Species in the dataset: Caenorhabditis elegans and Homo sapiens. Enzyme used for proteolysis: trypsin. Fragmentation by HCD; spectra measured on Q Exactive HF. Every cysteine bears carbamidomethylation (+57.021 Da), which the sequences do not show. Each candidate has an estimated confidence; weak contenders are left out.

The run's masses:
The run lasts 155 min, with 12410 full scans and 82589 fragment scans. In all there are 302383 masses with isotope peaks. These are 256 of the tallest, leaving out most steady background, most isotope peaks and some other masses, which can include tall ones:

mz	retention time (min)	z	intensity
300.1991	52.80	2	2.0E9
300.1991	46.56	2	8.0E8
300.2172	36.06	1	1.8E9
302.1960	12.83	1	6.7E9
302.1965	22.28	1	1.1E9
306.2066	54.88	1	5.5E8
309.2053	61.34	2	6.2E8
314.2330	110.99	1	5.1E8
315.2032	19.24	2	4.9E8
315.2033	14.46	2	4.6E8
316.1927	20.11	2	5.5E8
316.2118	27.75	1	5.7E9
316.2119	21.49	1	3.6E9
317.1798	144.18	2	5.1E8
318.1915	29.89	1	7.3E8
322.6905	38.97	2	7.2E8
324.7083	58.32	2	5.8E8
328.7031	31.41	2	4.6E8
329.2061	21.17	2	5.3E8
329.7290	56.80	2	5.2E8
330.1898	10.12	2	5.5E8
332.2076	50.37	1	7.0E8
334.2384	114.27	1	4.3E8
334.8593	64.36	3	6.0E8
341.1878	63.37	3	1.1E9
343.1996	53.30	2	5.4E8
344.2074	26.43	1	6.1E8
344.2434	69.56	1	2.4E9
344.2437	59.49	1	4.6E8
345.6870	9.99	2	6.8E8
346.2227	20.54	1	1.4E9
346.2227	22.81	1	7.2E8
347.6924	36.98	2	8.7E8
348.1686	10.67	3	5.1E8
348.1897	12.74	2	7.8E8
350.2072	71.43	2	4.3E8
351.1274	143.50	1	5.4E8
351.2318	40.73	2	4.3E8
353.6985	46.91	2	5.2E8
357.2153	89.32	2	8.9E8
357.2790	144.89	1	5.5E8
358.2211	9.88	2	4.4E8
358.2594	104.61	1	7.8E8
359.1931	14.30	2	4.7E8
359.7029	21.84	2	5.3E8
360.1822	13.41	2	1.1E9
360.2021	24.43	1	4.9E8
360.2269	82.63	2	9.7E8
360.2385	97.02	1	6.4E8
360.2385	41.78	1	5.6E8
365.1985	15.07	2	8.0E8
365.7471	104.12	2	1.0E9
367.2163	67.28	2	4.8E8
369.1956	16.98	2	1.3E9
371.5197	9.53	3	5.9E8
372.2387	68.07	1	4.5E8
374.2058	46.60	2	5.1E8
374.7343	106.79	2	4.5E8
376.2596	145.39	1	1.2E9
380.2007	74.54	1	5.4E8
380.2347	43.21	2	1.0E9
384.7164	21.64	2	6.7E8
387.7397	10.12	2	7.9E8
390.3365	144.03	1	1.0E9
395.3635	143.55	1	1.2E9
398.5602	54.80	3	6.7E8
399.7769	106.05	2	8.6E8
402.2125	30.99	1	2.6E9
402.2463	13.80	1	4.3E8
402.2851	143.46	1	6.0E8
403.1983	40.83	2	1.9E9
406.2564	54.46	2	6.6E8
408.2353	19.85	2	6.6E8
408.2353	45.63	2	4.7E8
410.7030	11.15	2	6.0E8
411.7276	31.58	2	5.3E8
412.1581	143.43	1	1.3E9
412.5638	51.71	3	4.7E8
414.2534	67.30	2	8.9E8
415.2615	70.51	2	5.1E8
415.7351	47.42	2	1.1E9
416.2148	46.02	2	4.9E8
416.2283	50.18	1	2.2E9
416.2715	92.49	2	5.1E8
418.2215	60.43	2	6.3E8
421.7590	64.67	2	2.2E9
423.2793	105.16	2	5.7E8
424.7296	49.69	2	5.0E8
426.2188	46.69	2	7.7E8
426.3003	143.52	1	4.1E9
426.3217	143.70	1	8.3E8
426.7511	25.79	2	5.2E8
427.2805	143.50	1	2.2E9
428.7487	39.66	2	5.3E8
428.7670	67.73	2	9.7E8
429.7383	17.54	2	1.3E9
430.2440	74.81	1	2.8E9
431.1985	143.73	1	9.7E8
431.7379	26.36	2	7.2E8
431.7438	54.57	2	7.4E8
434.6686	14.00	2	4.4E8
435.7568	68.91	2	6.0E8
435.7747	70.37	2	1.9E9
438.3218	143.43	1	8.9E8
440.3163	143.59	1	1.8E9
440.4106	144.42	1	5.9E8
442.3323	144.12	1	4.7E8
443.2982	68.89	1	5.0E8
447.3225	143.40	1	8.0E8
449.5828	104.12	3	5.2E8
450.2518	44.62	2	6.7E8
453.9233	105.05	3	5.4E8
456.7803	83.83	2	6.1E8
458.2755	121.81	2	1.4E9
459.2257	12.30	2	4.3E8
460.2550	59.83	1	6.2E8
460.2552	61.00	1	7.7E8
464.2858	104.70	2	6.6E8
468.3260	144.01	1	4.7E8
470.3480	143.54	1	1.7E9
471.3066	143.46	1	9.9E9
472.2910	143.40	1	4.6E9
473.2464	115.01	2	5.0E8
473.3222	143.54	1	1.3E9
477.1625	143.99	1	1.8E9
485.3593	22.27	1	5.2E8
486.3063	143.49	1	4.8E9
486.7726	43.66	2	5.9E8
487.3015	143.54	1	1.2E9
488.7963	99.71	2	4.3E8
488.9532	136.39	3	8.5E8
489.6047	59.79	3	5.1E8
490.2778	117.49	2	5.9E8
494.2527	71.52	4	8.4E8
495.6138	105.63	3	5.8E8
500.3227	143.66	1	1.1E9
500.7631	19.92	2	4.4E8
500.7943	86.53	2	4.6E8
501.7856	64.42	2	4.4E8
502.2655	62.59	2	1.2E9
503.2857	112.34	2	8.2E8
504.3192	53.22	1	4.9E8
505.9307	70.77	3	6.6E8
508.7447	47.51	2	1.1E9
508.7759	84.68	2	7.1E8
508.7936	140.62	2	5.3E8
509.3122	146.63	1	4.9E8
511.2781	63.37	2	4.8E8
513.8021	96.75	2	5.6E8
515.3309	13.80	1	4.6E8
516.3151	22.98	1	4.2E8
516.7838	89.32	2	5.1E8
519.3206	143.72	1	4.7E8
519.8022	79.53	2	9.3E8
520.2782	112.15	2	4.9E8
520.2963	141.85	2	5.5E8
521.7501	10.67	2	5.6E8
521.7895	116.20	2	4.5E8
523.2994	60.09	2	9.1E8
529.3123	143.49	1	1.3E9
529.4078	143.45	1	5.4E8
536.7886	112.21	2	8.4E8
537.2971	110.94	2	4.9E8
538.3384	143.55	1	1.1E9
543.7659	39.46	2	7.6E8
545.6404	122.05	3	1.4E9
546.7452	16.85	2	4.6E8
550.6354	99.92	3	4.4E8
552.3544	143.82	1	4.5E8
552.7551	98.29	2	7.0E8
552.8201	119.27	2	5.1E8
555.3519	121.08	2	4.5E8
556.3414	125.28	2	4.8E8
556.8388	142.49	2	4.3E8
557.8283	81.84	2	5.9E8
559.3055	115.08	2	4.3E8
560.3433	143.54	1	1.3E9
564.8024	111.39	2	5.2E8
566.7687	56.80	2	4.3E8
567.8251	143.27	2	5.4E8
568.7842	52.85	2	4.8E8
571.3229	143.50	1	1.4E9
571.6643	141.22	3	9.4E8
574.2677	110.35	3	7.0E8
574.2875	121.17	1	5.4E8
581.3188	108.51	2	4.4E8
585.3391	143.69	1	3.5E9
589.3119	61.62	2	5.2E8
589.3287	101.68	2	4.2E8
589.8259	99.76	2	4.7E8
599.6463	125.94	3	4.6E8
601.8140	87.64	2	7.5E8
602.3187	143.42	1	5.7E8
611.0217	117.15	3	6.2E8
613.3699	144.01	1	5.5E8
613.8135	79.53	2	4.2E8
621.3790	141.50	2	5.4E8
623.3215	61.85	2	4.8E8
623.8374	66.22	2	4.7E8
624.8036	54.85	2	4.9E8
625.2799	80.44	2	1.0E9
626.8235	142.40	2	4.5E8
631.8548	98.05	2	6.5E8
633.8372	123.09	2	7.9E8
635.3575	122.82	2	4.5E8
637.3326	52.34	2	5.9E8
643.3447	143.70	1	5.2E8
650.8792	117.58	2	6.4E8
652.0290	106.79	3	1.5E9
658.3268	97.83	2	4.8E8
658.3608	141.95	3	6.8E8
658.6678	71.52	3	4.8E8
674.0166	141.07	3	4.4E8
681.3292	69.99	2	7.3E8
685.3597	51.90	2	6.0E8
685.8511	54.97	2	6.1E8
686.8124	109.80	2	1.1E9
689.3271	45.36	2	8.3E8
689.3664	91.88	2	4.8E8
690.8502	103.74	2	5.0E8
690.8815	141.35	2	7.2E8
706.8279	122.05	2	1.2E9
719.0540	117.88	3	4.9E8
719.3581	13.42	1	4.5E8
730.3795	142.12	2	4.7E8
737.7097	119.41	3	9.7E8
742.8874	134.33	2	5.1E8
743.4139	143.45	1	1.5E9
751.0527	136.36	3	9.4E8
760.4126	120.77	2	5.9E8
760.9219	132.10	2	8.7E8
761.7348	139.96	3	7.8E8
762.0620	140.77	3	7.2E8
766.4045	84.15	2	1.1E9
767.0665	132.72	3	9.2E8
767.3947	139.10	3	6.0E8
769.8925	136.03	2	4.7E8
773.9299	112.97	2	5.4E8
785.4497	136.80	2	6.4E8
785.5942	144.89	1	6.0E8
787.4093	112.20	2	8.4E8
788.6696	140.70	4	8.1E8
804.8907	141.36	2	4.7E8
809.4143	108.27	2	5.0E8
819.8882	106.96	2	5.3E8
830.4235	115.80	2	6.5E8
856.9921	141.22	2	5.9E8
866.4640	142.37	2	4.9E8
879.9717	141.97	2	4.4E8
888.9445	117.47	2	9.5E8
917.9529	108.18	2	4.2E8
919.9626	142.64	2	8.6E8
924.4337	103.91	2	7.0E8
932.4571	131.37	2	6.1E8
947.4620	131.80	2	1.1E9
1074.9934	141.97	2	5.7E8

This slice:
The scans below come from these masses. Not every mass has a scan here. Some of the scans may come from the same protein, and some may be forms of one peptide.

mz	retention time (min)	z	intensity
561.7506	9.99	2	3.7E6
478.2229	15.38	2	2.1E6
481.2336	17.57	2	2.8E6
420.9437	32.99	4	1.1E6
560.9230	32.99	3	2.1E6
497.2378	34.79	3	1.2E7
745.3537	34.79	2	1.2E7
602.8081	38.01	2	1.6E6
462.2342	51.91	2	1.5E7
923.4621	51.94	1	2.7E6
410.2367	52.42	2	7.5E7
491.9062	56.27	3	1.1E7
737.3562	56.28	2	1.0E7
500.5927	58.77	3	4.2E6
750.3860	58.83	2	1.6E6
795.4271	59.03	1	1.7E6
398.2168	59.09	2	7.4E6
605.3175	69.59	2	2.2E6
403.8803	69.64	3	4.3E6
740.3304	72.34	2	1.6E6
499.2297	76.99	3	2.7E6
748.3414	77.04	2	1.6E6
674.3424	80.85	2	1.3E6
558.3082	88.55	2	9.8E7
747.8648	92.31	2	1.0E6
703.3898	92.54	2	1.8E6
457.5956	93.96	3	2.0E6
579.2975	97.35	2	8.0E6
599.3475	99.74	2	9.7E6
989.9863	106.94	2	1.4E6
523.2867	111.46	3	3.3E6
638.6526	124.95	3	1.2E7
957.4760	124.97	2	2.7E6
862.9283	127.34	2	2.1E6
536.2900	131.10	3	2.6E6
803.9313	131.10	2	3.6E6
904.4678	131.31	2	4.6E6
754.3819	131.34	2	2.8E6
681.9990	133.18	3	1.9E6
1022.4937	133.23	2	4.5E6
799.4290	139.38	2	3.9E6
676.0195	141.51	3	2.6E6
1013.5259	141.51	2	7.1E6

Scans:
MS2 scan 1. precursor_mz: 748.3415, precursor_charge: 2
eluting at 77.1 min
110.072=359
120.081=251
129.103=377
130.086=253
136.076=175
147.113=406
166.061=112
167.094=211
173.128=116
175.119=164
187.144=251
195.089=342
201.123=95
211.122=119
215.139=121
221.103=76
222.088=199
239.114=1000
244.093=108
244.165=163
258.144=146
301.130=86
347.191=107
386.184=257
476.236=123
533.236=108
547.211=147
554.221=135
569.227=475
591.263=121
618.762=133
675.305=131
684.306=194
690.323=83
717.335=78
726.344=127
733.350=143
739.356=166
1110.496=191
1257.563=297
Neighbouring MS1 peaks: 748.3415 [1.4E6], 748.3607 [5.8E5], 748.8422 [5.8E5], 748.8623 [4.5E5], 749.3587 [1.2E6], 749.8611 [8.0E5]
Assignments: immonium H = 110.072, immonium F = 120.081, y1-H2O = 129.103, y1-NH3 = 130.086, y1 = 147.113, a2 = 211.122, b2-H2O = 221.103, b2 = 239.114, y2-H2O = 258.144, y3 = 347.191, b3 = 386.184, y4 = 476.236, y5 = 591.263, y10 = 1110.496, y11 = 1257.563
Proposed peptides:
- THFGFTDVDEAEK (0.99)
Protein: 2-methoxy-6-polyprenyl-1,4-benzoquinol methylase, mitochondrial (coq-5, P34666)

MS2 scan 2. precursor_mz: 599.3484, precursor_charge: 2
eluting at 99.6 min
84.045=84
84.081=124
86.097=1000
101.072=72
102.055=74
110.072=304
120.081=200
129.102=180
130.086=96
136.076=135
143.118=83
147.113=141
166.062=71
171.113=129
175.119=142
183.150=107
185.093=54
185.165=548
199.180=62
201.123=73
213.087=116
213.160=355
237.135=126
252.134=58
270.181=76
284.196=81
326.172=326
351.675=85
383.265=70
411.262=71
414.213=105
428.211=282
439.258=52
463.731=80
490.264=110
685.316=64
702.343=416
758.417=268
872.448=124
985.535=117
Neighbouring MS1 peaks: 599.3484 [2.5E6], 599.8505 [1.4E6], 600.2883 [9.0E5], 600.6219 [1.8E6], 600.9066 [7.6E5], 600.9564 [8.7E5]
Assignments: immonium Q-NH3 = 84.045, immonium K-NH3 = 84.081, immonium L/I = 86.097, immonium Q = 101.072, y1-H2O = 129.102, y1-NH3 = 130.086, int. LG-CO = 143.118, y1 = 147.113, int. LG = 171.113, int. PD-CO = 185.093, a2 = 185.165, int. PD = 213.087, b2 = 213.160, int. VLG = 270.181, int. LGL = 284.196, int. LPD = 326.172, y6(2+) = 351.675, b4 = 383.265, y8-NH3(2+) = 428.211, y4 = 490.264, y6-NH3 = 685.316, y6 = 702.343, y8 = 872.448, y9 = 985.535
Proposed peptides:
- IVLGLPDTNQK (0.99)
Protein: Uncharacterized protein T27F2.1 (T27F2.1, Q22836)

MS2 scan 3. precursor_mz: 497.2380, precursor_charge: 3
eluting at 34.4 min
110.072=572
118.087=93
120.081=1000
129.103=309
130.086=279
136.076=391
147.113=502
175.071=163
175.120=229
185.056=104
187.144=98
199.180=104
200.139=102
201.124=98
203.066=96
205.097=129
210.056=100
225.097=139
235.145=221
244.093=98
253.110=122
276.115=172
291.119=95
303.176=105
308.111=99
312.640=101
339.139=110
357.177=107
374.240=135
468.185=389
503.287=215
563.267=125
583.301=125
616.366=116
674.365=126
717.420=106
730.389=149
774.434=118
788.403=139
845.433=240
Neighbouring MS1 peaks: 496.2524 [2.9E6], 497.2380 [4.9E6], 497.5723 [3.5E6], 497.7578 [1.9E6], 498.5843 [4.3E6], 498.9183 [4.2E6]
Assignments: immonium H = 110.072, y1-H2O = 129.103, y1-NH3 = 130.086, y1 = 147.113, b2 = 225.097, b5(2+) = 308.111, b3 = 339.139, int. IEN = 357.177, y3 = 374.240, b4 = 468.185, y4 = 503.287, y5 = 616.366, y6 = 717.420, y7 = 774.434
Proposed peptides:
- HSNEM[Oxidation]TGTIENIK (0.99)
Protein: Uncharacterized protein C44B7.5 (C44B7.5, Q18594)

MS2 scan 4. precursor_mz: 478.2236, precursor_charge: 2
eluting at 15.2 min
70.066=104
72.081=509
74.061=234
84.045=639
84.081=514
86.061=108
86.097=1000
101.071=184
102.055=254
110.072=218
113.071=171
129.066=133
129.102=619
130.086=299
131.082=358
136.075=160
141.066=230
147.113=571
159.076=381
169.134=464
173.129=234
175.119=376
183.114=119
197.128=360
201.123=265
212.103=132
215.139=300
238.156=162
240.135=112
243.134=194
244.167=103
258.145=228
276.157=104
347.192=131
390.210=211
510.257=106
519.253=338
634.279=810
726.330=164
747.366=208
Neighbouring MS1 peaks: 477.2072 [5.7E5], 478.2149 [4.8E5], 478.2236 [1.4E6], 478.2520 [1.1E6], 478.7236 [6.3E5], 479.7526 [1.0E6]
Assignments: immonium T = 74.061, immonium E-H2O = 84.045, immonium K-NH3 = 84.081, immonium E = 102.055, y1-H2O = 129.102, y1-NH3 = 130.086, a2 = 131.082, immonium Y = 136.075, b2-H2O = 141.066, y1 = 147.113, b2 = 159.076, b3-H2O = 212.103, y2-H2O = 258.145, y2 = 276.157, y3 = 347.192, y4 = 510.257, y6 = 726.330
Proposed peptides:
- GTASEYAEK (0.98)
Protein: Mortality factor related protein 1 (mrg-1, A7DTF0)

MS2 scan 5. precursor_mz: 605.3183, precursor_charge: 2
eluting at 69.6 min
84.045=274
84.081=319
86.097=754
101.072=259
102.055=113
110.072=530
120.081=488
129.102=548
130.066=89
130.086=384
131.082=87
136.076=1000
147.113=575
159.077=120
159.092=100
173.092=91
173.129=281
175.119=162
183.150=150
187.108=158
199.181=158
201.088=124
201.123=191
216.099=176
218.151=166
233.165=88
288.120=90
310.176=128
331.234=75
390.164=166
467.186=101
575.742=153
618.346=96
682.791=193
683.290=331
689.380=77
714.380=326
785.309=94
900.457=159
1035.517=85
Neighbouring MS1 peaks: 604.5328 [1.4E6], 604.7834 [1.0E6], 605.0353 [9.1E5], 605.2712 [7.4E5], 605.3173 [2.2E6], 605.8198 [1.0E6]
Assignments: immonium E-H2O = 84.045, immonium K-NH3 = 84.081, immonium L/I = 86.097, immonium E = 102.055, y1-H2O = 129.102, y1-NH3 = 130.086, immonium Y = 136.076, y1 = 147.113, immonium W = 159.092, a2 = 173.129, b2 = 201.123, y2 = 310.176, b6 = 714.380, b7 = 900.457
Proposed peptides:
- TVIREDWYK (0.99)
Protein: Dimethylglycine dehydrogenase, mitochondrial (CELE_Y37E3.17, A0A486WWC6)

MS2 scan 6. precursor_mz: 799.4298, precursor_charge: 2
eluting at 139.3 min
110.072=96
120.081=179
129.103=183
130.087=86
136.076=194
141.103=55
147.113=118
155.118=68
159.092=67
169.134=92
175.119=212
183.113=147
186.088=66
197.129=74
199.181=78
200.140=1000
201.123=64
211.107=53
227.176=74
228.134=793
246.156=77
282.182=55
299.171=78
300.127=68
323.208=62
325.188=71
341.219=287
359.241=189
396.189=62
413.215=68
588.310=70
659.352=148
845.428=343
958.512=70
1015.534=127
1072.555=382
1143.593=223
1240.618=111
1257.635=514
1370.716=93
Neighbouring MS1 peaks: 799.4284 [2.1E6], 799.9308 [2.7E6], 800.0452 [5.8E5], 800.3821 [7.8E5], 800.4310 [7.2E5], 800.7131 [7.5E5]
Assignments: immonium W = 159.092, y1 = 175.119, int. NA = 186.088, int. LI-CO = 199.181, a2 = 200.140, b2-NH3 = 211.107, int. LI = 227.176, b2 = 228.134, y2 = 246.156, int. INA = 299.171, b3-H2O = 323.208, b3 = 341.219, y3 = 359.241, y5 = 588.310, y6 = 659.352, y7 = 845.428, y8 = 958.512, y9 = 1015.534, y10 = 1072.555, y11 = 1143.593, y12-NH3 = 1240.618, y12 = 1257.635, y13 = 1370.716
Proposed peptides:
- NLINAGGIWANDIAR (0.99)
Protein: Dimethylglycine dehydrogenase, mitochondrial (CELE_Y37E3.17, A0A486WWC6)

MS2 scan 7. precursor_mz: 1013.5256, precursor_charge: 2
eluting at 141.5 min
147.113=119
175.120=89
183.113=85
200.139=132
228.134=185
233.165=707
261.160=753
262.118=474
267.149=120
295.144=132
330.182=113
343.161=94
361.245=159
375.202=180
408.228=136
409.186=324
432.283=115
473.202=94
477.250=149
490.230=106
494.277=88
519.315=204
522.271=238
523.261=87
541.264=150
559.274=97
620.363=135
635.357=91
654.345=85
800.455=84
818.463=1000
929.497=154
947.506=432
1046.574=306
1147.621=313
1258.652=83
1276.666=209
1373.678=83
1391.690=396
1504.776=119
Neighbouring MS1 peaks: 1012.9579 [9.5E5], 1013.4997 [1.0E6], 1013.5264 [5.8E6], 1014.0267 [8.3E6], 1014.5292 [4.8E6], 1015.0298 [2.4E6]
Assignments: y1 = 147.113, int. NL-CO = 200.139, int. NL = 228.134, a2 = 233.165, b2 = 261.160, int. FN = 262.118, int. FF-CO = 267.149, int. FF = 295.144, int. NLD = 343.161, y3 = 361.245, int. FNL = 375.202, b3 = 408.228, int. FFN = 409.186, y4 = 432.283, int. FNLD = 490.230, a4 = 494.277, y5 = 519.315, b4 = 522.271, int. PTTSAT = 559.274, y6 = 620.363, b5 = 635.357, y8-H2O = 800.455, y8 = 818.463, y9-H2O = 929.497, y9 = 947.506, y10 = 1046.574, y11 = 1147.621, y12-H2O = 1258.652, y12 = 1276.666, y13-H2O = 1373.678, y13 = 1391.690, y14 = 1504.776
Proposed peptides:
- IFFNLDETVEPTTSATLK (0.99)
Protein: Aminopeptidase (anp-1, Q22317)

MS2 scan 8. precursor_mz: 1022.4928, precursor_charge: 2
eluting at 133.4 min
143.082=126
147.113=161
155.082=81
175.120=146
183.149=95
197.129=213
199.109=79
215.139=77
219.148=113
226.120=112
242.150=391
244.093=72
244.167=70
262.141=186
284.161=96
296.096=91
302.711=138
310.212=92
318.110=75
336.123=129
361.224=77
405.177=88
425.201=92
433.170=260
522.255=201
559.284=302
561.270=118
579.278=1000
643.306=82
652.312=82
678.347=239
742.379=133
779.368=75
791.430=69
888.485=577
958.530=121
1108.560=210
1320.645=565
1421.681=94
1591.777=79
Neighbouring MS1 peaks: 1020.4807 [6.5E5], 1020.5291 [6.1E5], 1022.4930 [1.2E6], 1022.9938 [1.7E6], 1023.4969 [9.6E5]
Assignments: b2 = 143.082, y1 = 147.113, int. GP = 155.082, int. TP = 199.109, b3 = 242.150, y2 = 262.141, int. PLV = 310.212, int. SM[Oxidation]T-H2O = 318.110, int. SM[Oxidation]T = 336.123, y3 = 425.201, int. PDGY = 433.170, y4 = 522.255, b6-CH4SO = 559.284, y5-H2O = 561.270, y5 = 579.278, int. PDGYPL = 643.306, y12-NH3(2+) = 652.312, y6 = 678.347, y7 = 791.430, y8 = 888.485, y10 = 1108.560, y12 = 1320.645, y13 = 1421.681
Proposed peptides:
- AAVFSM[Oxidation]TPDGYPLVGPYDK (0.99)
Protein: Dimethylglycine dehydrogenase, mitochondrial (CELE_Y37E3.17, A0A486WWC6)

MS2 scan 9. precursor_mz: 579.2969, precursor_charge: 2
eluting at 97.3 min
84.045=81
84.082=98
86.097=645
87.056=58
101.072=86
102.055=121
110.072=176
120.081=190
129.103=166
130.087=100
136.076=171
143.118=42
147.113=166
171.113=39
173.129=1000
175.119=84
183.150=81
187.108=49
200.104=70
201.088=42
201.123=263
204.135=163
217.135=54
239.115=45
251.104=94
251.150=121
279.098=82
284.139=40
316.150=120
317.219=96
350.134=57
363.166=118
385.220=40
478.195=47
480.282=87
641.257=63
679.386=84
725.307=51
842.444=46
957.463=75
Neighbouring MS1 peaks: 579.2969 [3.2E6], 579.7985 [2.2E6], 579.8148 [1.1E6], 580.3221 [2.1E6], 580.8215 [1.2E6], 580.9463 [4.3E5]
Assignments: immonium Q-NH3 = 84.045, immonium K-NH3 = 84.082, immonium L/I = 86.097, immonium Q = 101.072, y1-H2O = 129.103, y1-NH3 = 130.087, immonium Y = 136.076, int. IG-CO = 143.118, y1 = 147.113, int. IG = 171.113, a2 = 173.129, y2-NH3 = 187.108, int. AQ = 200.104, b2 = 201.123, y2 = 204.135, int. DY-CO = 251.104, int. DY = 279.098, b3 = 316.150, y3 = 317.219, int. DYA = 350.134, int. YAQ = 363.166, int. DYAQ = 478.195, y4 = 480.282, y7 = 842.444, y8 = 957.463
Proposed peptides:
- SLDYAQYIGK (0.99)
Protein: DUF19 domain-containing protein (CELE_F55B11.2, O17891)

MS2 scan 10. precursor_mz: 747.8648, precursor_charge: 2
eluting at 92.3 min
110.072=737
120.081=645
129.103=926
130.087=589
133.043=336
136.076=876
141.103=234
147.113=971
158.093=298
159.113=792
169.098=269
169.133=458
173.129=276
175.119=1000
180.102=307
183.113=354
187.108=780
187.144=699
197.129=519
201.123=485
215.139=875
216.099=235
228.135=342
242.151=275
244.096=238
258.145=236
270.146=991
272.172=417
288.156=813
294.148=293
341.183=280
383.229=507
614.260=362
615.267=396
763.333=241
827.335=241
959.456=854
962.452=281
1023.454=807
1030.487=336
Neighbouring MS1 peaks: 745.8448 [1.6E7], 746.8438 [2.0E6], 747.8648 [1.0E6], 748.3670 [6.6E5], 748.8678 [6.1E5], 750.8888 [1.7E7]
Assignments: y1-H2O = 129.103, y1-NH3 = 130.087, y1 = 147.113, a2 = 159.113, b2-H2O = 169.098, b2 = 187.108, b3-H2O = 270.146, b3 = 288.156, y2 = 294.148, b4-H2O = 383.229, y7-CH4SO = 763.333, y7 = 827.335, y9-CH4SO = 959.456, y9 = 1023.454, y10-CH4SO = 1030.487
Proposed peptides:
- SVTIAPVMTADDM[Oxidation]K (0.85)
- SVTIAPVM[Oxidation]TADDMK (0.05)
The peaks do not settle the modification site.
Protein: Mortality factor related protein 1 (mrg-1, A7DTF0)

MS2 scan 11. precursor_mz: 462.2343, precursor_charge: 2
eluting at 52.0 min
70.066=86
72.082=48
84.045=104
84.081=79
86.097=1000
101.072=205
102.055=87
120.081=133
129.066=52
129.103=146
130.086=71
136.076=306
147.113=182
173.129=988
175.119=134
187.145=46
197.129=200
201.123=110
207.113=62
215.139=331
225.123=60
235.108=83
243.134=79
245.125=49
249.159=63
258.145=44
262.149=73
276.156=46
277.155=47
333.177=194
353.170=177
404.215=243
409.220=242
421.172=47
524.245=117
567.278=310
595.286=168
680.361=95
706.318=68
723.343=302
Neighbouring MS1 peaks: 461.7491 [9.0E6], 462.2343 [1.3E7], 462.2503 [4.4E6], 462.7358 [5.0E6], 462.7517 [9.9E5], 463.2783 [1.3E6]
Assignments: immonium Q-NH3 = 84.045, immonium L/I = 86.097, immonium Q = 101.072, immonium F = 120.081, a2 = 173.129, y1 = 175.119, b2 = 201.123, int. FS-CO = 207.113, int. FS = 235.108, y2-NH3 = 245.125, y2 = 262.149, y6-H2O(2+) = 353.170, y3 = 409.220, int. ADFS = 421.172, y4 = 524.245, y5 = 595.286, y6-NH3 = 706.318, y6 = 723.343
Proposed peptides:
- SIQADFSR (0.99)
Protein: Dimethylglycine dehydrogenase, mitochondrial (CELE_Y37E3.17, A0A486WWC6)

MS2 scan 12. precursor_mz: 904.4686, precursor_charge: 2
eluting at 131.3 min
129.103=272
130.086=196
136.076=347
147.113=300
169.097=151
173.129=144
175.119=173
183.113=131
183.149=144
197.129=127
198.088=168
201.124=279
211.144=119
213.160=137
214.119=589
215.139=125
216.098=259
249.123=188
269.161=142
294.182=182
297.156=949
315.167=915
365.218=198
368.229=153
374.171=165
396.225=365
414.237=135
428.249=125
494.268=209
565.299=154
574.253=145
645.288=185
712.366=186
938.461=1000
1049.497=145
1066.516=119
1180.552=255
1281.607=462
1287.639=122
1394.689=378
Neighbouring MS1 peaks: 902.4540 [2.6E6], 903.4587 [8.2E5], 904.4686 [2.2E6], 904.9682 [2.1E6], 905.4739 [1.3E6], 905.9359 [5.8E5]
Assignments: y1-H2O = 129.103, y1-NH3 = 130.086, y1 = 147.113, int. TV-CO = 173.129, int. TV-H2O = 183.113, int. LT-H2O = 197.129, int. NT-H2O = 198.088, int. TV = 201.124, int. VL = 213.160, b2 = 214.119, int. LT = 215.139, int. NT = 216.098, y2 = 294.182, b3-H2O = 297.156, b3 = 315.167, y3 = 365.218, int. PEF = 374.171, b4-H2O = 396.225, b4 = 414.237, int. NTVL = 428.249, y5 = 565.299, int. PEFAE = 574.253, int. PEFAEA = 645.288, y6 = 712.366, y8 = 938.461, y9-NH3 = 1049.497, y9 = 1066.516, y11 = 1281.607, y12 = 1394.689
Proposed peptides:
- VNTVLTNQPEFAEAFK (0.99)
Protein: Neprilysin-1 (nep-1, Q18673)

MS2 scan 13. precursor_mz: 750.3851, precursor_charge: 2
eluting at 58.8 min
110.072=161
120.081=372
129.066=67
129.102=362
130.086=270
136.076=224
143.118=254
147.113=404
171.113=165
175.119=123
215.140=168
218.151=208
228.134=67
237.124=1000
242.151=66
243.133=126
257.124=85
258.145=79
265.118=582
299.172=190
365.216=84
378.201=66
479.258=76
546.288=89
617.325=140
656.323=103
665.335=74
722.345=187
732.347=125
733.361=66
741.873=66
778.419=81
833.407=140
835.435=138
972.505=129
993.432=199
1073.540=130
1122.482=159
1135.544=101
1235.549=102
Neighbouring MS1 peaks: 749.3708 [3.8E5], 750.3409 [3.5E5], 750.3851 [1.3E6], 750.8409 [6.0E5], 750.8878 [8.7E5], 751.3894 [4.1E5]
Assignments: immonium H = 110.072, immonium F = 120.081, y1-H2O = 129.102, y1-NH3 = 130.086, a2 = 143.118, y1 = 147.113, b2 = 171.113, y2 = 218.151, int. IN = 228.134, int. LQ = 242.151, int. QQ = 257.124, b3 = 299.172, y3 = 365.216, y4 = 479.258, y11-H2O(2+) = 656.323, b6 = 665.335, y6 = 722.345, p-NH3(2+) = 741.873, b7 = 778.419, y7 = 835.435, y8 = 972.505, y9 = 1073.540, b10 = 1135.544
Proposed peptides:
- GLQQTHINENFAK (0.99)
Protein: Uncharacterized protein T27F2.1 (T27F2.1, Q22836)
Looks chimeric with: TYLECTDAGNVEK, charge 2, m/z 750.34; its peaks: b2 = 265.118, b3 = 378.201, y5 = 546.288, y6 = 617.325, y9 = 993.432, y11 = 1235.549

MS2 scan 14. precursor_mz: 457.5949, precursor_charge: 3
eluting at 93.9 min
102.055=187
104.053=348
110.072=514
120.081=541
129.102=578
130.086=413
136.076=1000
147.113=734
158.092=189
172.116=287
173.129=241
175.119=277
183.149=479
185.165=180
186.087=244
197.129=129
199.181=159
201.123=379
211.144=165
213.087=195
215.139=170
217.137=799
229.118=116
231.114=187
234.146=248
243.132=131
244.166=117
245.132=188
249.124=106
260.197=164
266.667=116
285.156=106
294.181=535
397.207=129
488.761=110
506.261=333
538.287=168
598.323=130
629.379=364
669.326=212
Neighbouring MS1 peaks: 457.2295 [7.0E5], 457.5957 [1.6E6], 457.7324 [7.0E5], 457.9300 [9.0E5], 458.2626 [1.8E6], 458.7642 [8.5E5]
Assignments: immonium E = 102.055, immonium H = 110.072, y1-H2O = 129.102, y1-NH3 = 130.086, immonium Y = 136.076, y1 = 147.113, a2 = 183.149, b2 = 211.144, y2 = 234.146, b5(2+) = 266.667, y3 = 397.207, y8(2+) = 488.761
Proposed peptides:
- PILAHSIELYSK (0.99)
Protein: Dimethylglycine dehydrogenase, mitochondrial (CELE_Y37E3.17, A0A486WWC6)

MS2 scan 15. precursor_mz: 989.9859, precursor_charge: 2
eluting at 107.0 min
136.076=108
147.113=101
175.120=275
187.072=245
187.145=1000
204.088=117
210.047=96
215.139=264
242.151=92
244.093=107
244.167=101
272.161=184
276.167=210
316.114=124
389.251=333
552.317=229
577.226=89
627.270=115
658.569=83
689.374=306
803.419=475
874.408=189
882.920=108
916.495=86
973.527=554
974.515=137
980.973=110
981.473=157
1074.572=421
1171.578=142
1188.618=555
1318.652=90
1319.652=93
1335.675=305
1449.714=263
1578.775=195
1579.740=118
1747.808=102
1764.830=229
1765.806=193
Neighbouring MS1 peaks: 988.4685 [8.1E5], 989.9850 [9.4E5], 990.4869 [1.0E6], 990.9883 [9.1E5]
Assignments: immonium Y = 136.076, y1 = 175.120, int. GE = 187.072, a2 = 187.145, b2 = 215.139, int. EN = 244.093, a3 = 244.167, b3 = 272.161, y2 = 276.167, int. GEE = 316.114, y3 = 389.251, y4 = 552.317, b6-NH3 = 627.270, y5 = 689.374, y6 = 803.419, y15-NH3(2+) = 874.408, y15(2+) = 882.920, y7 = 916.495, y8 = 973.527, p-H2O(2+) = 980.973, p-NH3(2+) = 981.473, y9 = 1074.572, y10-NH3 = 1171.578, y10 = 1188.618, y11-NH3 = 1318.652, y11-NH3 13C = 1319.652, y11 = 1335.675, y12 = 1449.714, y13 = 1578.775, y15-NH3 = 1747.808, y15 = 1764.830
Proposed peptides:
- TIGEENFNTGINHYLTR (0.99)
Protein: Aminopeptidase (anp-1, Q22317)

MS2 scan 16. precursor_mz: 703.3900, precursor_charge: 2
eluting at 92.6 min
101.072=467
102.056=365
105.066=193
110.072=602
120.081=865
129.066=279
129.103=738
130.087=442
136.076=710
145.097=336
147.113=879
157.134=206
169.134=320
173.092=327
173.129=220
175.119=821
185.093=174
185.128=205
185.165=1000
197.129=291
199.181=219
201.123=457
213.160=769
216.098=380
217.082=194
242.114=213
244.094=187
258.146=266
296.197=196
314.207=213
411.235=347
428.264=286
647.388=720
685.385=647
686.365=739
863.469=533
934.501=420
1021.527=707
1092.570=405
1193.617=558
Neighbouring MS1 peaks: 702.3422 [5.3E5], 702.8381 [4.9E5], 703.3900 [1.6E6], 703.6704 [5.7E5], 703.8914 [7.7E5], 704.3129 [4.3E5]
Assignments: immonium E = 102.056, immonium Y = 136.076, y1 = 175.119, a2 = 185.165, b2 = 213.160, b3-H2O = 296.197, b3 = 314.207, y5 = 647.388, y7 = 863.469, y8 = 934.501, y9 = 1021.527, y10 = 1092.570, y11 = 1193.617
Proposed peptides:
- LVTASASEPVYLR (0.99)
Protein: Cholesterol uptake protein 1 (chup-1, Q9GYF0)

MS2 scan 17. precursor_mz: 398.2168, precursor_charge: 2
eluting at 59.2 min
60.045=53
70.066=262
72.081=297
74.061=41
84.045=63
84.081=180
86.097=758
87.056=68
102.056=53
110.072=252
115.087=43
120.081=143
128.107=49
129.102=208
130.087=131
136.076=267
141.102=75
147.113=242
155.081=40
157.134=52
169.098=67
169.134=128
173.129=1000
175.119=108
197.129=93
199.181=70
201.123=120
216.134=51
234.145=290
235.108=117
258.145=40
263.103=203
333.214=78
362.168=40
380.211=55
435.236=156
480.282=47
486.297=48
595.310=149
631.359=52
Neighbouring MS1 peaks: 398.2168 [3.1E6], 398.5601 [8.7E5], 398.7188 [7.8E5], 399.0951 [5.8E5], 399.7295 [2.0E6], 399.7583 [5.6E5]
Assignments: a1 = 60.045, immonium V = 72.081, immonium K-NH3 = 84.081, immonium L/I = 86.097, immonium F = 120.081, y1-H2O = 129.102, y1-NH3 = 130.087, y1 = 147.113, a2 = 173.129, b2 = 201.123, y2-H2O = 216.134, y2 = 234.145, int. DF-CO = 235.108, int. DF = 263.103, y3 = 333.214, y4 = 480.282, y5 = 595.310
Proposed peptides:
- SIDFVSK (0.99)
Protein: Aminopeptidase (anp-1, Q22317)

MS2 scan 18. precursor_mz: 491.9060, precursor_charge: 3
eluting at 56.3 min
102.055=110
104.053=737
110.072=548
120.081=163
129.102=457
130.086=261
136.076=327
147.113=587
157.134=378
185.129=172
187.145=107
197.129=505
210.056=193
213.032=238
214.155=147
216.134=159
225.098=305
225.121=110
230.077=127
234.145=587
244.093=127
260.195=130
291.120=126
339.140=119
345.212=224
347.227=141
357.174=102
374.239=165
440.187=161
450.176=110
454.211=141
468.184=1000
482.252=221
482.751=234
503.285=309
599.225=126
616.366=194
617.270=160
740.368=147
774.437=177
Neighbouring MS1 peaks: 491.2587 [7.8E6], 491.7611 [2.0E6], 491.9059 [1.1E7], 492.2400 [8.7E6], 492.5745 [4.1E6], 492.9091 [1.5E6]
Against scan 3, the neutral mass is about 16.00 Da lighter. The peaks in common include that scan's b2, b3, b4, y1, y3, y4, y5 and y7.
Assignments: immonium E = 102.055, immonium M = 104.053, immonium H = 110.072, y1-H2O = 129.102, y1-NH3 = 130.086, y1 = 147.113, b2 = 225.098, int. NE = 244.093, y2 = 260.195, b3 = 339.140, y3 = 374.239, a4 = 440.187, b4-H2O = 450.176, b4 = 468.184, y4 = 503.285, b5 = 599.225, y5 = 616.366, y7 = 774.437
Proposed peptides:
- HSNEMTGTIENIK (0.99)
Protein: Uncharacterized protein C44B7.5 (C44B7.5, Q18594)

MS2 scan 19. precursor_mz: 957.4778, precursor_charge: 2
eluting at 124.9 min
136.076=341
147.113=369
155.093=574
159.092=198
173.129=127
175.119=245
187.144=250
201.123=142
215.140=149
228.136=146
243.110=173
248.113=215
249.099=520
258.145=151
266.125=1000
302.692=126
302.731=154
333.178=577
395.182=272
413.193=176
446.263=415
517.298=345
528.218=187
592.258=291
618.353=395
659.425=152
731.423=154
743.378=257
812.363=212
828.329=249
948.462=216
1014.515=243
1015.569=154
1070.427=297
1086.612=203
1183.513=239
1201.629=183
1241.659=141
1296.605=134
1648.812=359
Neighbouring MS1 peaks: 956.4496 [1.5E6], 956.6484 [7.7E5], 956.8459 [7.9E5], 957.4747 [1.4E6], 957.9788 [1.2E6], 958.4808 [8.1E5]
Assignments: y1 = 147.113, int. LT-CO = 187.144, int. LT = 215.140, int. NL = 228.136, int. AGN = 243.110, b2-H2O = 248.113, b2-NH3 = 249.099, y2-H2O = 258.145, b2 = 266.125, y3 = 333.178, b3-H2O = 395.182, b3 = 413.193, y4 = 446.263, y5 = 517.298, b4 = 528.218, b11(2+) = 592.258, y6 = 618.353, y7 = 731.423, b7 = 828.329, p-H2O(2+) = 948.462, y10 = 1015.569, b10 = 1070.427, y11 = 1086.612, b11 = 1183.513, y12 = 1201.629, b12 = 1296.605, y16 = 1648.812
Proposed peptides:
- HQFDNADAGNLLTALGEK (0.99)
Protein: Aminopeptidase (anp-1, Q22317)

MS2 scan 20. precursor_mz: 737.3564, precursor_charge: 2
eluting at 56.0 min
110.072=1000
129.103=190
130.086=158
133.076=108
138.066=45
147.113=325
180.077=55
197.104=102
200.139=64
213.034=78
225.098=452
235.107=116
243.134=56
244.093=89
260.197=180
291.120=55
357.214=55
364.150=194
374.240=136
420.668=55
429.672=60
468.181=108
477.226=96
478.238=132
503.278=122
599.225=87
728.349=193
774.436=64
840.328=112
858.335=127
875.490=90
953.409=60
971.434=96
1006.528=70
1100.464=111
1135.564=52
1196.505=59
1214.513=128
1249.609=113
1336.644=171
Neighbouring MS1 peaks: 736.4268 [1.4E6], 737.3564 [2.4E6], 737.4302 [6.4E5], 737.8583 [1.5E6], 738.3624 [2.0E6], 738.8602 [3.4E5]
Same neutral mass as scan 18, at another charge and at about the same time. Recurring here: that scan's b2, b4, b5, y1, y2, y3, y4 and y7.
Assignments: immonium H = 110.072, y1-H2O = 129.103, y1-NH3 = 130.086, y1 = 147.113, a2 = 197.104, b2 = 225.098, int. IE = 243.134, int. NE = 244.093, y2 = 260.197, y3-NH3 = 357.214, y3 = 374.240, b8-H2O(2+) = 420.668, b8(2+) = 429.672, b4 = 468.181, y4 = 503.278, b5 = 599.225, p-H2O(2+) = 728.349, y7 = 774.436, b8-H2O = 840.328, b8 = 858.335, y8 = 875.490, b9-H2O = 953.409, b9 = 971.434, y9 = 1006.528, b10 = 1100.464, y10 = 1135.564, b11-H2O = 1196.505, b11 = 1214.513, y11 = 1249.609, y12 = 1336.644
Proposed peptides:
- HSNEMTGTIENIK (0.99)
Protein: Uncharacterized protein C44B7.5 (C44B7.5, Q18594)

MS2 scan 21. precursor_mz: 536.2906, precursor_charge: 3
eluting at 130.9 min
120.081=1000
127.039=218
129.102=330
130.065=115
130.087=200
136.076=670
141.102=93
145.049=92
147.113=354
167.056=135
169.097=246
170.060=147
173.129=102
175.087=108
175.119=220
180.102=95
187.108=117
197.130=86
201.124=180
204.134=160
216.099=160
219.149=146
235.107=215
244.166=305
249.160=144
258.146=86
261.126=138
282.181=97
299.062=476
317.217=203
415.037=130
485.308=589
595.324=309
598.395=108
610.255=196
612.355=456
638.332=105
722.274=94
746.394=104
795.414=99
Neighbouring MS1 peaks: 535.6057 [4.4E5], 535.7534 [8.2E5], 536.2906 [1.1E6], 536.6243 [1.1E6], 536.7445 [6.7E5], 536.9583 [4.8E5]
Assignments: y1-H2O = 129.102, y1-NH3 = 130.087, immonium Y = 136.076, y1 = 147.113, y2-NH3 = 187.108, b2-CH4SO = 197.130, y2 = 204.134, b2 = 261.126, int. IPA = 282.181, y3 = 317.217, y5 = 485.308, y6 = 598.395, b5 = 610.255
Proposed peptides:
- LM[Oxidation]DYAIASQIPALGK (0.99)
Protein: Dimethylglycine dehydrogenase, mitochondrial (CELE_Y37E3.17, A0A486WWC6)

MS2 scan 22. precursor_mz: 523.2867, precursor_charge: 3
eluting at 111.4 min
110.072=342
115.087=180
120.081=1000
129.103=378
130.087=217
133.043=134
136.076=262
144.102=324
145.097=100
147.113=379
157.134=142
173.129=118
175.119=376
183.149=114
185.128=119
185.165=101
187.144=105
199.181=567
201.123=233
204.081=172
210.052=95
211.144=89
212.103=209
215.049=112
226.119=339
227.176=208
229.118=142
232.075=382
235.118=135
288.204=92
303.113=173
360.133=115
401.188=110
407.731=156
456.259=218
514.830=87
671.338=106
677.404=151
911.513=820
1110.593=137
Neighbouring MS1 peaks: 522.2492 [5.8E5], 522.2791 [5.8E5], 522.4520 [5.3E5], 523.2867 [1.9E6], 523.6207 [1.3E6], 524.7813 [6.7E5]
Assignments: immonium H = 110.072, immonium F = 120.081, immonium C(cam) = 133.043, int. LA-CO = 157.134, y1 = 175.119, int. LA = 185.128, a2 = 199.181, int. AC-CO = 204.081, int. QP = 226.119, b2 = 227.176, int. AC = 232.075, int. PH = 235.118, y2 = 288.204, int. ACA = 303.113, int. CAQ = 360.133, y6(2+) = 407.731, y7(2+) = 456.259, y11(2+) = 671.338, y5 = 677.404, y7 = 911.513
Proposed peptides:
- ILACAQPHFELIR (0.99)
Protein: DUF19 domain-containing protein (CELE_F55B11.2, O17891)

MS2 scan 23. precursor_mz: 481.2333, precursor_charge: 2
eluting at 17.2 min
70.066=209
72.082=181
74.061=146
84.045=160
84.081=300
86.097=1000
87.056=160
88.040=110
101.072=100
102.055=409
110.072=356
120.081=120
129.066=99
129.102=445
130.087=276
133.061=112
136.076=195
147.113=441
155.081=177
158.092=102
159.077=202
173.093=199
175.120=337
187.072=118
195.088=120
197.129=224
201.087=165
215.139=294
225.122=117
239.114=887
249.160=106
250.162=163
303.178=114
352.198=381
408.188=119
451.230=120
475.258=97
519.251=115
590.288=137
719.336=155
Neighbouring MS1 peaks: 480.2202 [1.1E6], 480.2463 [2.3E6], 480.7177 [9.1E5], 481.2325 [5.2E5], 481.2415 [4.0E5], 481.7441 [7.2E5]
Assignments: immonium E-H2O = 84.045, immonium L/I = 86.097, immonium Q = 101.072, a1 = 102.055, y1-NH3 = 158.092, y1 = 175.120, a2 = 215.139, b2-H2O = 225.122, y2 = 303.178, y4 = 519.251, y5 = 590.288, y6 = 719.336
Proposed peptides:
- ELEASEQR (0.99)
Protein: Protein containing ALS2cr12 (ALS2CR12) signature (pals-4, O45256)

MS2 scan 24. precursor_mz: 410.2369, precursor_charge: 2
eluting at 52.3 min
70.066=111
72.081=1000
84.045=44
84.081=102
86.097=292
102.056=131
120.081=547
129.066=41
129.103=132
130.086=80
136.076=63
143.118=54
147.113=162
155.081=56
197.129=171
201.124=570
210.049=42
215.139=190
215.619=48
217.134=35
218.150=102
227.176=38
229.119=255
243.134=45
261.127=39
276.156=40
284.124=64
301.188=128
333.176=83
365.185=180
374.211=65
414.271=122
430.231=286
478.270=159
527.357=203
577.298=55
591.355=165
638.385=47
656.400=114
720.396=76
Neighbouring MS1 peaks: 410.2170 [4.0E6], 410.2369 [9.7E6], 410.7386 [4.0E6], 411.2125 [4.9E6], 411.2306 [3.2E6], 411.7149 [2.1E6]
Assignments: immonium V = 72.081, immonium E-H2O = 84.045, immonium K-NH3 = 84.081, immonium L/I = 86.097, immonium E = 102.056, y1-H2O = 129.103, y1-NH3 = 130.086, y1 = 147.113, a2 = 201.124, int. EI-CO = 215.139, y2 = 218.150, int. IL = 227.176, b2 = 229.119, int. EI = 243.134, int. LM[Oxidation] = 261.127, y3-CH4SO = 301.188, y3 = 365.185, int. ILM[Oxidation] = 374.211, y4-CH4SO = 414.271, y4 = 478.270, y5-CH4SO = 527.357, y5 = 591.355, y6-CH4SO = 656.400, y6 = 720.396
Proposed peptides:
- VEILM[Oxidation]AK (0.99)
Protein: Uncharacterized protein C44B7.5 (C44B7.5, Q18594)

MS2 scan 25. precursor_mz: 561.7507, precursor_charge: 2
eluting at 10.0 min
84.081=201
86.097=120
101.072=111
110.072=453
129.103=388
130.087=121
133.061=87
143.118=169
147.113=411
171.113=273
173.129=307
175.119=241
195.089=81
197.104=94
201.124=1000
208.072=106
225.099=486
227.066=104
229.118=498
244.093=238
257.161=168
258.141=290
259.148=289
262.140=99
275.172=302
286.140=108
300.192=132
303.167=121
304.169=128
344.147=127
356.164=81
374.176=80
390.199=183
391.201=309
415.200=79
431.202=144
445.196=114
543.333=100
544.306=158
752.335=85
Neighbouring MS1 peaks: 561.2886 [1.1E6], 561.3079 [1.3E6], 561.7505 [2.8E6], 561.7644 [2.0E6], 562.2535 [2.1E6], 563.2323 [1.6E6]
Assignments: immonium L/I = 86.097, immonium Q = 101.072, immonium H = 110.072, a2 = 197.104, b2 = 225.099, b8(2+) = 445.196, b7 = 752.335
Proposed peptides:
- SHNQDLGHAGS (0.45)
Protein: Collagen alpha-2(IV) chain (let-2, P17140), if the peptide is right

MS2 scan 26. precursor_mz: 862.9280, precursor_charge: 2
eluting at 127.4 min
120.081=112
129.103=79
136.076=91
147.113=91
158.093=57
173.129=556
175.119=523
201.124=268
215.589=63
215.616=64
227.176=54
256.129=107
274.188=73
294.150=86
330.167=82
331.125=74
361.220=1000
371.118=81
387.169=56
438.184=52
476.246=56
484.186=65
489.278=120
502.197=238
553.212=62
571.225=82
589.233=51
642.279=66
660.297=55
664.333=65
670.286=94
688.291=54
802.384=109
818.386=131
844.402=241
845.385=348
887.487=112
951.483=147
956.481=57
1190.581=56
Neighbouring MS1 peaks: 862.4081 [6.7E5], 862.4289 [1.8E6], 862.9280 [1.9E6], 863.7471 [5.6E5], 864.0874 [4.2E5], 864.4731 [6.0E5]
Assignments: y1-H2O = 129.103, y1 = 147.113, a2 = 173.129, b2 = 201.124, y2 = 294.150, b3 = 330.167, int. SGDA = 331.125, y8(2+) = 476.246, b7-H2O = 642.279, y5 = 664.333, y8-CH4SO = 887.487, y8 = 951.483
Proposed peptides:
- SIESGDAISSLLQEM[Oxidation]K isolated at M+1 (0.85)
Protein: Protein containing ALS2cr12 (ALS2CR12) signature (pals-4, O45256)

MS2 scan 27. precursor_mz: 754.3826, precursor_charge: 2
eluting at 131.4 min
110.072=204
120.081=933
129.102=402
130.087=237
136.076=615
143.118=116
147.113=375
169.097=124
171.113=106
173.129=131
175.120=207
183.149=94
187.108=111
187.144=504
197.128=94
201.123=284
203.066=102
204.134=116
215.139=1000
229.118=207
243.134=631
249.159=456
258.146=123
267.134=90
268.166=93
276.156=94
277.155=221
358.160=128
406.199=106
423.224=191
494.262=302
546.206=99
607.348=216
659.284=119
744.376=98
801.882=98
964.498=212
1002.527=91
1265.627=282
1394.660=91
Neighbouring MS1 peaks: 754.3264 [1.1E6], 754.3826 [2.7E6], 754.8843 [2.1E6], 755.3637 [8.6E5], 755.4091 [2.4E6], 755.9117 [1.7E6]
Assignments: immonium F = 120.081, y1-H2O = 129.102, y1-NH3 = 130.087, y1 = 147.113, int. SD = 203.066, a2 = 215.139, b2 = 243.134, y2-H2O = 258.146, y2 = 276.156, int. DEI = 358.160, y3-NH3 = 406.199, y3 = 423.224, y4 = 494.262, y5 = 607.348, b6 = 659.284, y8 = 964.498, y11 = 1265.627, y12 = 1394.660
Proposed peptides:
- IESDVDEIIAFEK (0.98)
Protein: Neprilysin-1 (nep-1, Q18673)

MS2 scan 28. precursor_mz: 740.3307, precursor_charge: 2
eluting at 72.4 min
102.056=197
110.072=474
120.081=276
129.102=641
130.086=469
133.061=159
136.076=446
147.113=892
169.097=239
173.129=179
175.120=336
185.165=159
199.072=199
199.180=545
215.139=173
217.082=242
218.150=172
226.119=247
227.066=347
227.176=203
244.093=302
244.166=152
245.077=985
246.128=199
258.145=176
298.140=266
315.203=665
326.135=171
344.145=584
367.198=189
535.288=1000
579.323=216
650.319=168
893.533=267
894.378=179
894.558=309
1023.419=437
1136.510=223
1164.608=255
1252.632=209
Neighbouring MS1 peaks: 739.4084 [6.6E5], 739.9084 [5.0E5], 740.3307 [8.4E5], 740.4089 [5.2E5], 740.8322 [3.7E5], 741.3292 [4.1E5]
Assignments: a1 = 102.056, y1-H2O = 129.102, y1-NH3 = 130.086, immonium Y = 136.076, y1 = 147.113, int. PA = 169.097, a2 = 217.082, int. PAG = 226.119, b2-H2O = 227.066, b2 = 245.077, b3-H2O = 326.135, b3 = 344.145, y3 = 367.198, y5 = 535.288, y6 = 650.319, y8 = 894.378, y9 = 1023.419, y10 = 1136.510
Proposed peptides:
- EDVIEEDDPAGYK (0.99)
Protein: J domain-containing protein (dnj-30, Q95Y44)

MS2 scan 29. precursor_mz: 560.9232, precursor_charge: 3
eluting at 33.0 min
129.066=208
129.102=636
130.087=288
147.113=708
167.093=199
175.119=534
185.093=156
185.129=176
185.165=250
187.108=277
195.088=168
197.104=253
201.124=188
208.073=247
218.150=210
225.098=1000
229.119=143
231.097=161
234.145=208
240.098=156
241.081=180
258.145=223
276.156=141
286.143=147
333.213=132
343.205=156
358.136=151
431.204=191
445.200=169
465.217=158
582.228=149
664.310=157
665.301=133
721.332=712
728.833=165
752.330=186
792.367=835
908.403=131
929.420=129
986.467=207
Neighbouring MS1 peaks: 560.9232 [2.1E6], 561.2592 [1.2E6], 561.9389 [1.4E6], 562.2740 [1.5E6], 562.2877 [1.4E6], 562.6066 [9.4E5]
Assignments: int. AG = 129.066, int. GH-CO = 167.093, y1 = 175.119, int. GH = 195.088, a2 = 197.104, int. DL-CO = 201.124, b2 = 225.098, int. DL = 229.119, int. DLG = 286.143, int. NQD = 358.136, b8(2+) = 445.200, y8(2+) = 465.217, b5 = 582.228, y5 = 664.310, y6 = 721.332, y13(2+) = 728.833, b7 = 752.330, y7 = 792.367, y8 = 929.420
Proposed peptides:
- SHNQDLGHAGSCLQ[Deamidated]R (0.95)
Protein: Collagen alpha-2(IV) chain (let-2, P17140)

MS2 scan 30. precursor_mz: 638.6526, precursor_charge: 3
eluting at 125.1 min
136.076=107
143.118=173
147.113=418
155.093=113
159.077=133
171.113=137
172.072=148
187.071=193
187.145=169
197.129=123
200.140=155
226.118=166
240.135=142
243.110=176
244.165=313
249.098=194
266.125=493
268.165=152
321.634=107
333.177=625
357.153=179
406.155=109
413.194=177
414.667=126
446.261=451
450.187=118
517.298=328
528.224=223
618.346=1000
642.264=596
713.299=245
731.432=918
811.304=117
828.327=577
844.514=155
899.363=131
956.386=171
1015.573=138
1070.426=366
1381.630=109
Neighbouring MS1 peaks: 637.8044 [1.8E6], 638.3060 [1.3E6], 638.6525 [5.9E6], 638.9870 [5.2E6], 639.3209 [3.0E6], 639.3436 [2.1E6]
Same neutral mass as scan 19, in a different charge state and at about the same time. Recurring here: scan 19's b10, y1, y3, y4, y5, y6, y7 and y10.
Assignments: int. LG-CO = 143.118, y1 = 147.113, int. AD-CO = 159.077, int. LG = 171.113, int. GN = 172.072, int. AD = 187.071, int. AGN = 243.110, b2-NH3 = 249.098, b2 = 266.125, b5(2+) = 321.634, y3 = 333.177, b6(2+) = 357.153, b7-NH3(2+) = 406.155, b3 = 413.194, b7(2+) = 414.667, y4 = 446.261, b8(2+) = 450.187, y5 = 517.298, b4 = 528.224, y6 = 618.346, b5 = 642.264, b6 = 713.299, y7 = 731.432, b7-NH3 = 811.304, b7 = 828.327, y8 = 844.514, b8 = 899.363, b9 = 956.386, y10 = 1015.573, b10 = 1070.426
Proposed peptides:
- HQFDNADAGNLLTALGEK (0.99)
Protein: Aminopeptidase (anp-1, Q22317)

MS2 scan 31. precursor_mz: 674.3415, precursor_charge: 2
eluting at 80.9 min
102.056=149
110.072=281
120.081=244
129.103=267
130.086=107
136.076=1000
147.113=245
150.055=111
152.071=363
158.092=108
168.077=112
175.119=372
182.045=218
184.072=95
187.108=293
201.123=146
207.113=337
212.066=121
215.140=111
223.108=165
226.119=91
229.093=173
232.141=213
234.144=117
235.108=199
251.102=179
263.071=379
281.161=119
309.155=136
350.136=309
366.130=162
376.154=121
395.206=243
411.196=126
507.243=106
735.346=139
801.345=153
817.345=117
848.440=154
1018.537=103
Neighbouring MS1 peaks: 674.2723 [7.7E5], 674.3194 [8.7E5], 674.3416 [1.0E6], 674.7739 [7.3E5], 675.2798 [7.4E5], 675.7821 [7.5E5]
Assignments: immonium E = 102.056, y1-H2O = 129.103, y1-NH3 = 130.086, y1 = 147.113, b2-NH3 = 212.066, b2 = 229.093, y2 = 234.144, y5 = 507.243, y7 = 735.346, y8 = 848.440, y10 = 1018.537
Proposed peptides:
- NNTGIIDLSGESK (0.99)
Protein: Uncharacterized protein C44B7.5 (C44B7.5, Q18594)

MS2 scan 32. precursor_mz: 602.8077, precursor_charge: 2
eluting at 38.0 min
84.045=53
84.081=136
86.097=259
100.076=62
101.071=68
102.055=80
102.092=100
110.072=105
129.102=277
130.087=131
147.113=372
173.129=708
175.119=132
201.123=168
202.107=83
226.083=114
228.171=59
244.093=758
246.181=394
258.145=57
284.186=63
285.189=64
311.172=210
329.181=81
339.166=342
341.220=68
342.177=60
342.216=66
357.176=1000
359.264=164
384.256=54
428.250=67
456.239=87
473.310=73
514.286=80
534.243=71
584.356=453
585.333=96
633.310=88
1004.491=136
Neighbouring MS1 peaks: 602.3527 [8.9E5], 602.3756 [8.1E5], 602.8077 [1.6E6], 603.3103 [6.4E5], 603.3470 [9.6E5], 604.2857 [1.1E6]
Assignments: immonium E-H2O = 84.045, immonium K-NH3 = 84.081, immonium E = 102.055, y1-H2O = 129.102, y1-NH3 = 130.087, y1 = 147.113, a2 = 173.129, b2 = 201.123, b3 = 258.145, y4 = 534.243, y5 = 633.310, y9 = 1004.491
Proposed peptides:
- TVGNTVVEEEK (0.99)
Protein: Neprilysin-1 (nep-1, Q18673)

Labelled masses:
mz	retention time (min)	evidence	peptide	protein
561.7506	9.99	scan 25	SHNQDLGHAGS (only a guess)	let-2, if the peptide is right
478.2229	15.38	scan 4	GTASEYAEK	mrg-1
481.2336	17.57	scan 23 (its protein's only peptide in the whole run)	ELEASEQR	pals-4 (rests on one peptide)
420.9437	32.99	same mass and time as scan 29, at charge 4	SHNQDLGHAGSCLQ[Deamidated]R	let-2
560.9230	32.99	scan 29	SHNQDLGHAGSCLQ[Deamidated]R	let-2
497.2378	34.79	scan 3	HSNEM[Oxidation]TGTIENIK	C44B7.5
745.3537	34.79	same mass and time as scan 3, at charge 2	HSNEM[Oxidation]TGTIENIK	C44B7.5
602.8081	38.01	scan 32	TVGNTVVEEEK	nep-1
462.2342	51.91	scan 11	SIQADFSR	Dimethylglycine dehydrogenase, mitochondrial (A0A486WWC6)
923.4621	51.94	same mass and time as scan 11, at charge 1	SIQADFSR	Dimethylglycine dehydrogenase, mitochondrial (A0A486WWC6)
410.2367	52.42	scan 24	VEILM[Oxidation]AK	C44B7.5
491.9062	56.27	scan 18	HSNEMTGTIENIK	C44B7.5
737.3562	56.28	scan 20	HSNEMTGTIENIK	C44B7.5
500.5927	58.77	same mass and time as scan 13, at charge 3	GLQQTHINENFAK	T27F2.1
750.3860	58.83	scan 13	GLQQTHINENFAK	T27F2.1
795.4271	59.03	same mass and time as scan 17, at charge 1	SIDFVSK	anp-1
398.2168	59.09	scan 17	SIDFVSK	anp-1
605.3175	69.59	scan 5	TVIREDWYK	Dimethylglycine dehydrogenase, mitochondrial (A0A486WWC6)
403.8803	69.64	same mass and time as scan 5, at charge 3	TVIREDWYK	Dimethylglycine dehydrogenase, mitochondrial (A0A486WWC6)
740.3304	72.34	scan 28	EDVIEEDDPAGYK	dnj-30
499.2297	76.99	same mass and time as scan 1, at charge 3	THFGFTDVDEAEK	coq-5
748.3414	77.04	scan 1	THFGFTDVDEAEK	coq-5
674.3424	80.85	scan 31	NNTGIIDLSGESK	C44B7.5
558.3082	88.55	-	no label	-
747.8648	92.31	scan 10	SVTIAPVMTADDM[Oxidation]K (site uncertain)	mrg-1
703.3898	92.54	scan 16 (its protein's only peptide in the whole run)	LVTASASEPVYLR	chup-1 (rests on one peptide)
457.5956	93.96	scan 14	PILAHSIELYSK	Dimethylglycine dehydrogenase, mitochondrial (A0A486WWC6)
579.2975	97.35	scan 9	SLDYAQYIGK	DUF19 domain-containing protein (O17891)
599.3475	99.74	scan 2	IVLGLPDTNQK	T27F2.1
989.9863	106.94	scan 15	TIGEENFNTGINHYLTR	anp-1
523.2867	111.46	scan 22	ILACAQPHFELIR	DUF19 domain-containing protein (O17891)
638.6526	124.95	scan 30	HQFDNADAGNLLTALGEK	anp-1
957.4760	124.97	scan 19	HQFDNADAGNLLTALGEK	anp-1
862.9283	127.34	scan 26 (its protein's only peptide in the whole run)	SIESGDAISSLLQEM[Oxidation]K isolated at M+1	pals-4 (rests on one peptide)
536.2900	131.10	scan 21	LM[Oxidation]DYAIASQIPALGK	Dimethylglycine dehydrogenase, mitochondrial (A0A486WWC6)
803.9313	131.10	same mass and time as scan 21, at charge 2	LM[Oxidation]DYAIASQIPALGK	Dimethylglycine dehydrogenase, mitochondrial (A0A486WWC6)
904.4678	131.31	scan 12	VNTVLTNQPEFAEAFK	nep-1
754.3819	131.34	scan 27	IESDVDEIIAFEK	nep-1
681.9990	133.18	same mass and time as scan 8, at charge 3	AAVFSM[Oxidation]TPDGYPLVGPYDK	Dimethylglycine dehydrogenase, mitochondrial (A0A486WWC6)
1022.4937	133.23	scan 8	AAVFSM[Oxidation]TPDGYPLVGPYDK	Dimethylglycine dehydrogenase, mitochondrial (A0A486WWC6)
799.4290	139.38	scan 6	NLINAGGIWANDIAR	Dimethylglycine dehydrogenase, mitochondrial (A0A486WWC6)
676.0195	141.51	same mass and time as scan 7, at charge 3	IFFNLDETVEPTTSATLK	anp-1
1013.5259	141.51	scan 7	IFFNLDETVEPTTSATLK	anp-1

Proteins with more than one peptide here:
- Scans 2 and 13: 2 peptides of Uncharacterized protein T27F2.1 (T27F2.1, Q22836). These scans cover residues 277-289 and 395-405 of its 535 residues.
- Scans 3, 18, 20, 24 and 31: 3 peptides of Uncharacterized protein C44B7.5 (C44B7.5, Q18594). These scans cover residues 120-132, 175-181 and 197-209 of its 236 residues.
- Scans 4 and 10: 2 peptides of Mortality factor related protein 1 (mrg-1, A7DTF0). These scans cover residues 66-74 and 114-127 of its 337 residues.
- Scans 5, 6, 8, 11, 14 and 21: 6 peptides of Dimethylglycine dehydrogenase, mitochondrial (CELE_Y37E3.17, A0A486WWC6). These scans cover residues 95-106, 236-250, 307-315, 325-332, 356-374 and 525-539 of its 840 residues.
- Scans 7, 15, 17, 19 and 30: 4 peptides of Aminopeptidase (anp-1, Q22317). These scans cover residues 174-191, 496-530 and 746-752 of its 988 residues.
- Scans 9 and 22: 2 peptides of DUF19 domain-containing protein (CELE_F55B11.2, O17891). These scans cover residues 42-54 and 104-113 of its 220 residues.
- Scans 12, 27 and 32: 3 peptides of Neprilysin-1 (nep-1, Q18673). These scans cover residues 48-58, 277-289 and 723-738 of its 754 residues.
- Scans 23 and 26: 2 peptides of Protein containing ALS2cr12 (ALS2CR12) signature (pals-4, O45256). These scans cover residues 9-16 and 203-218 of its 351 residues.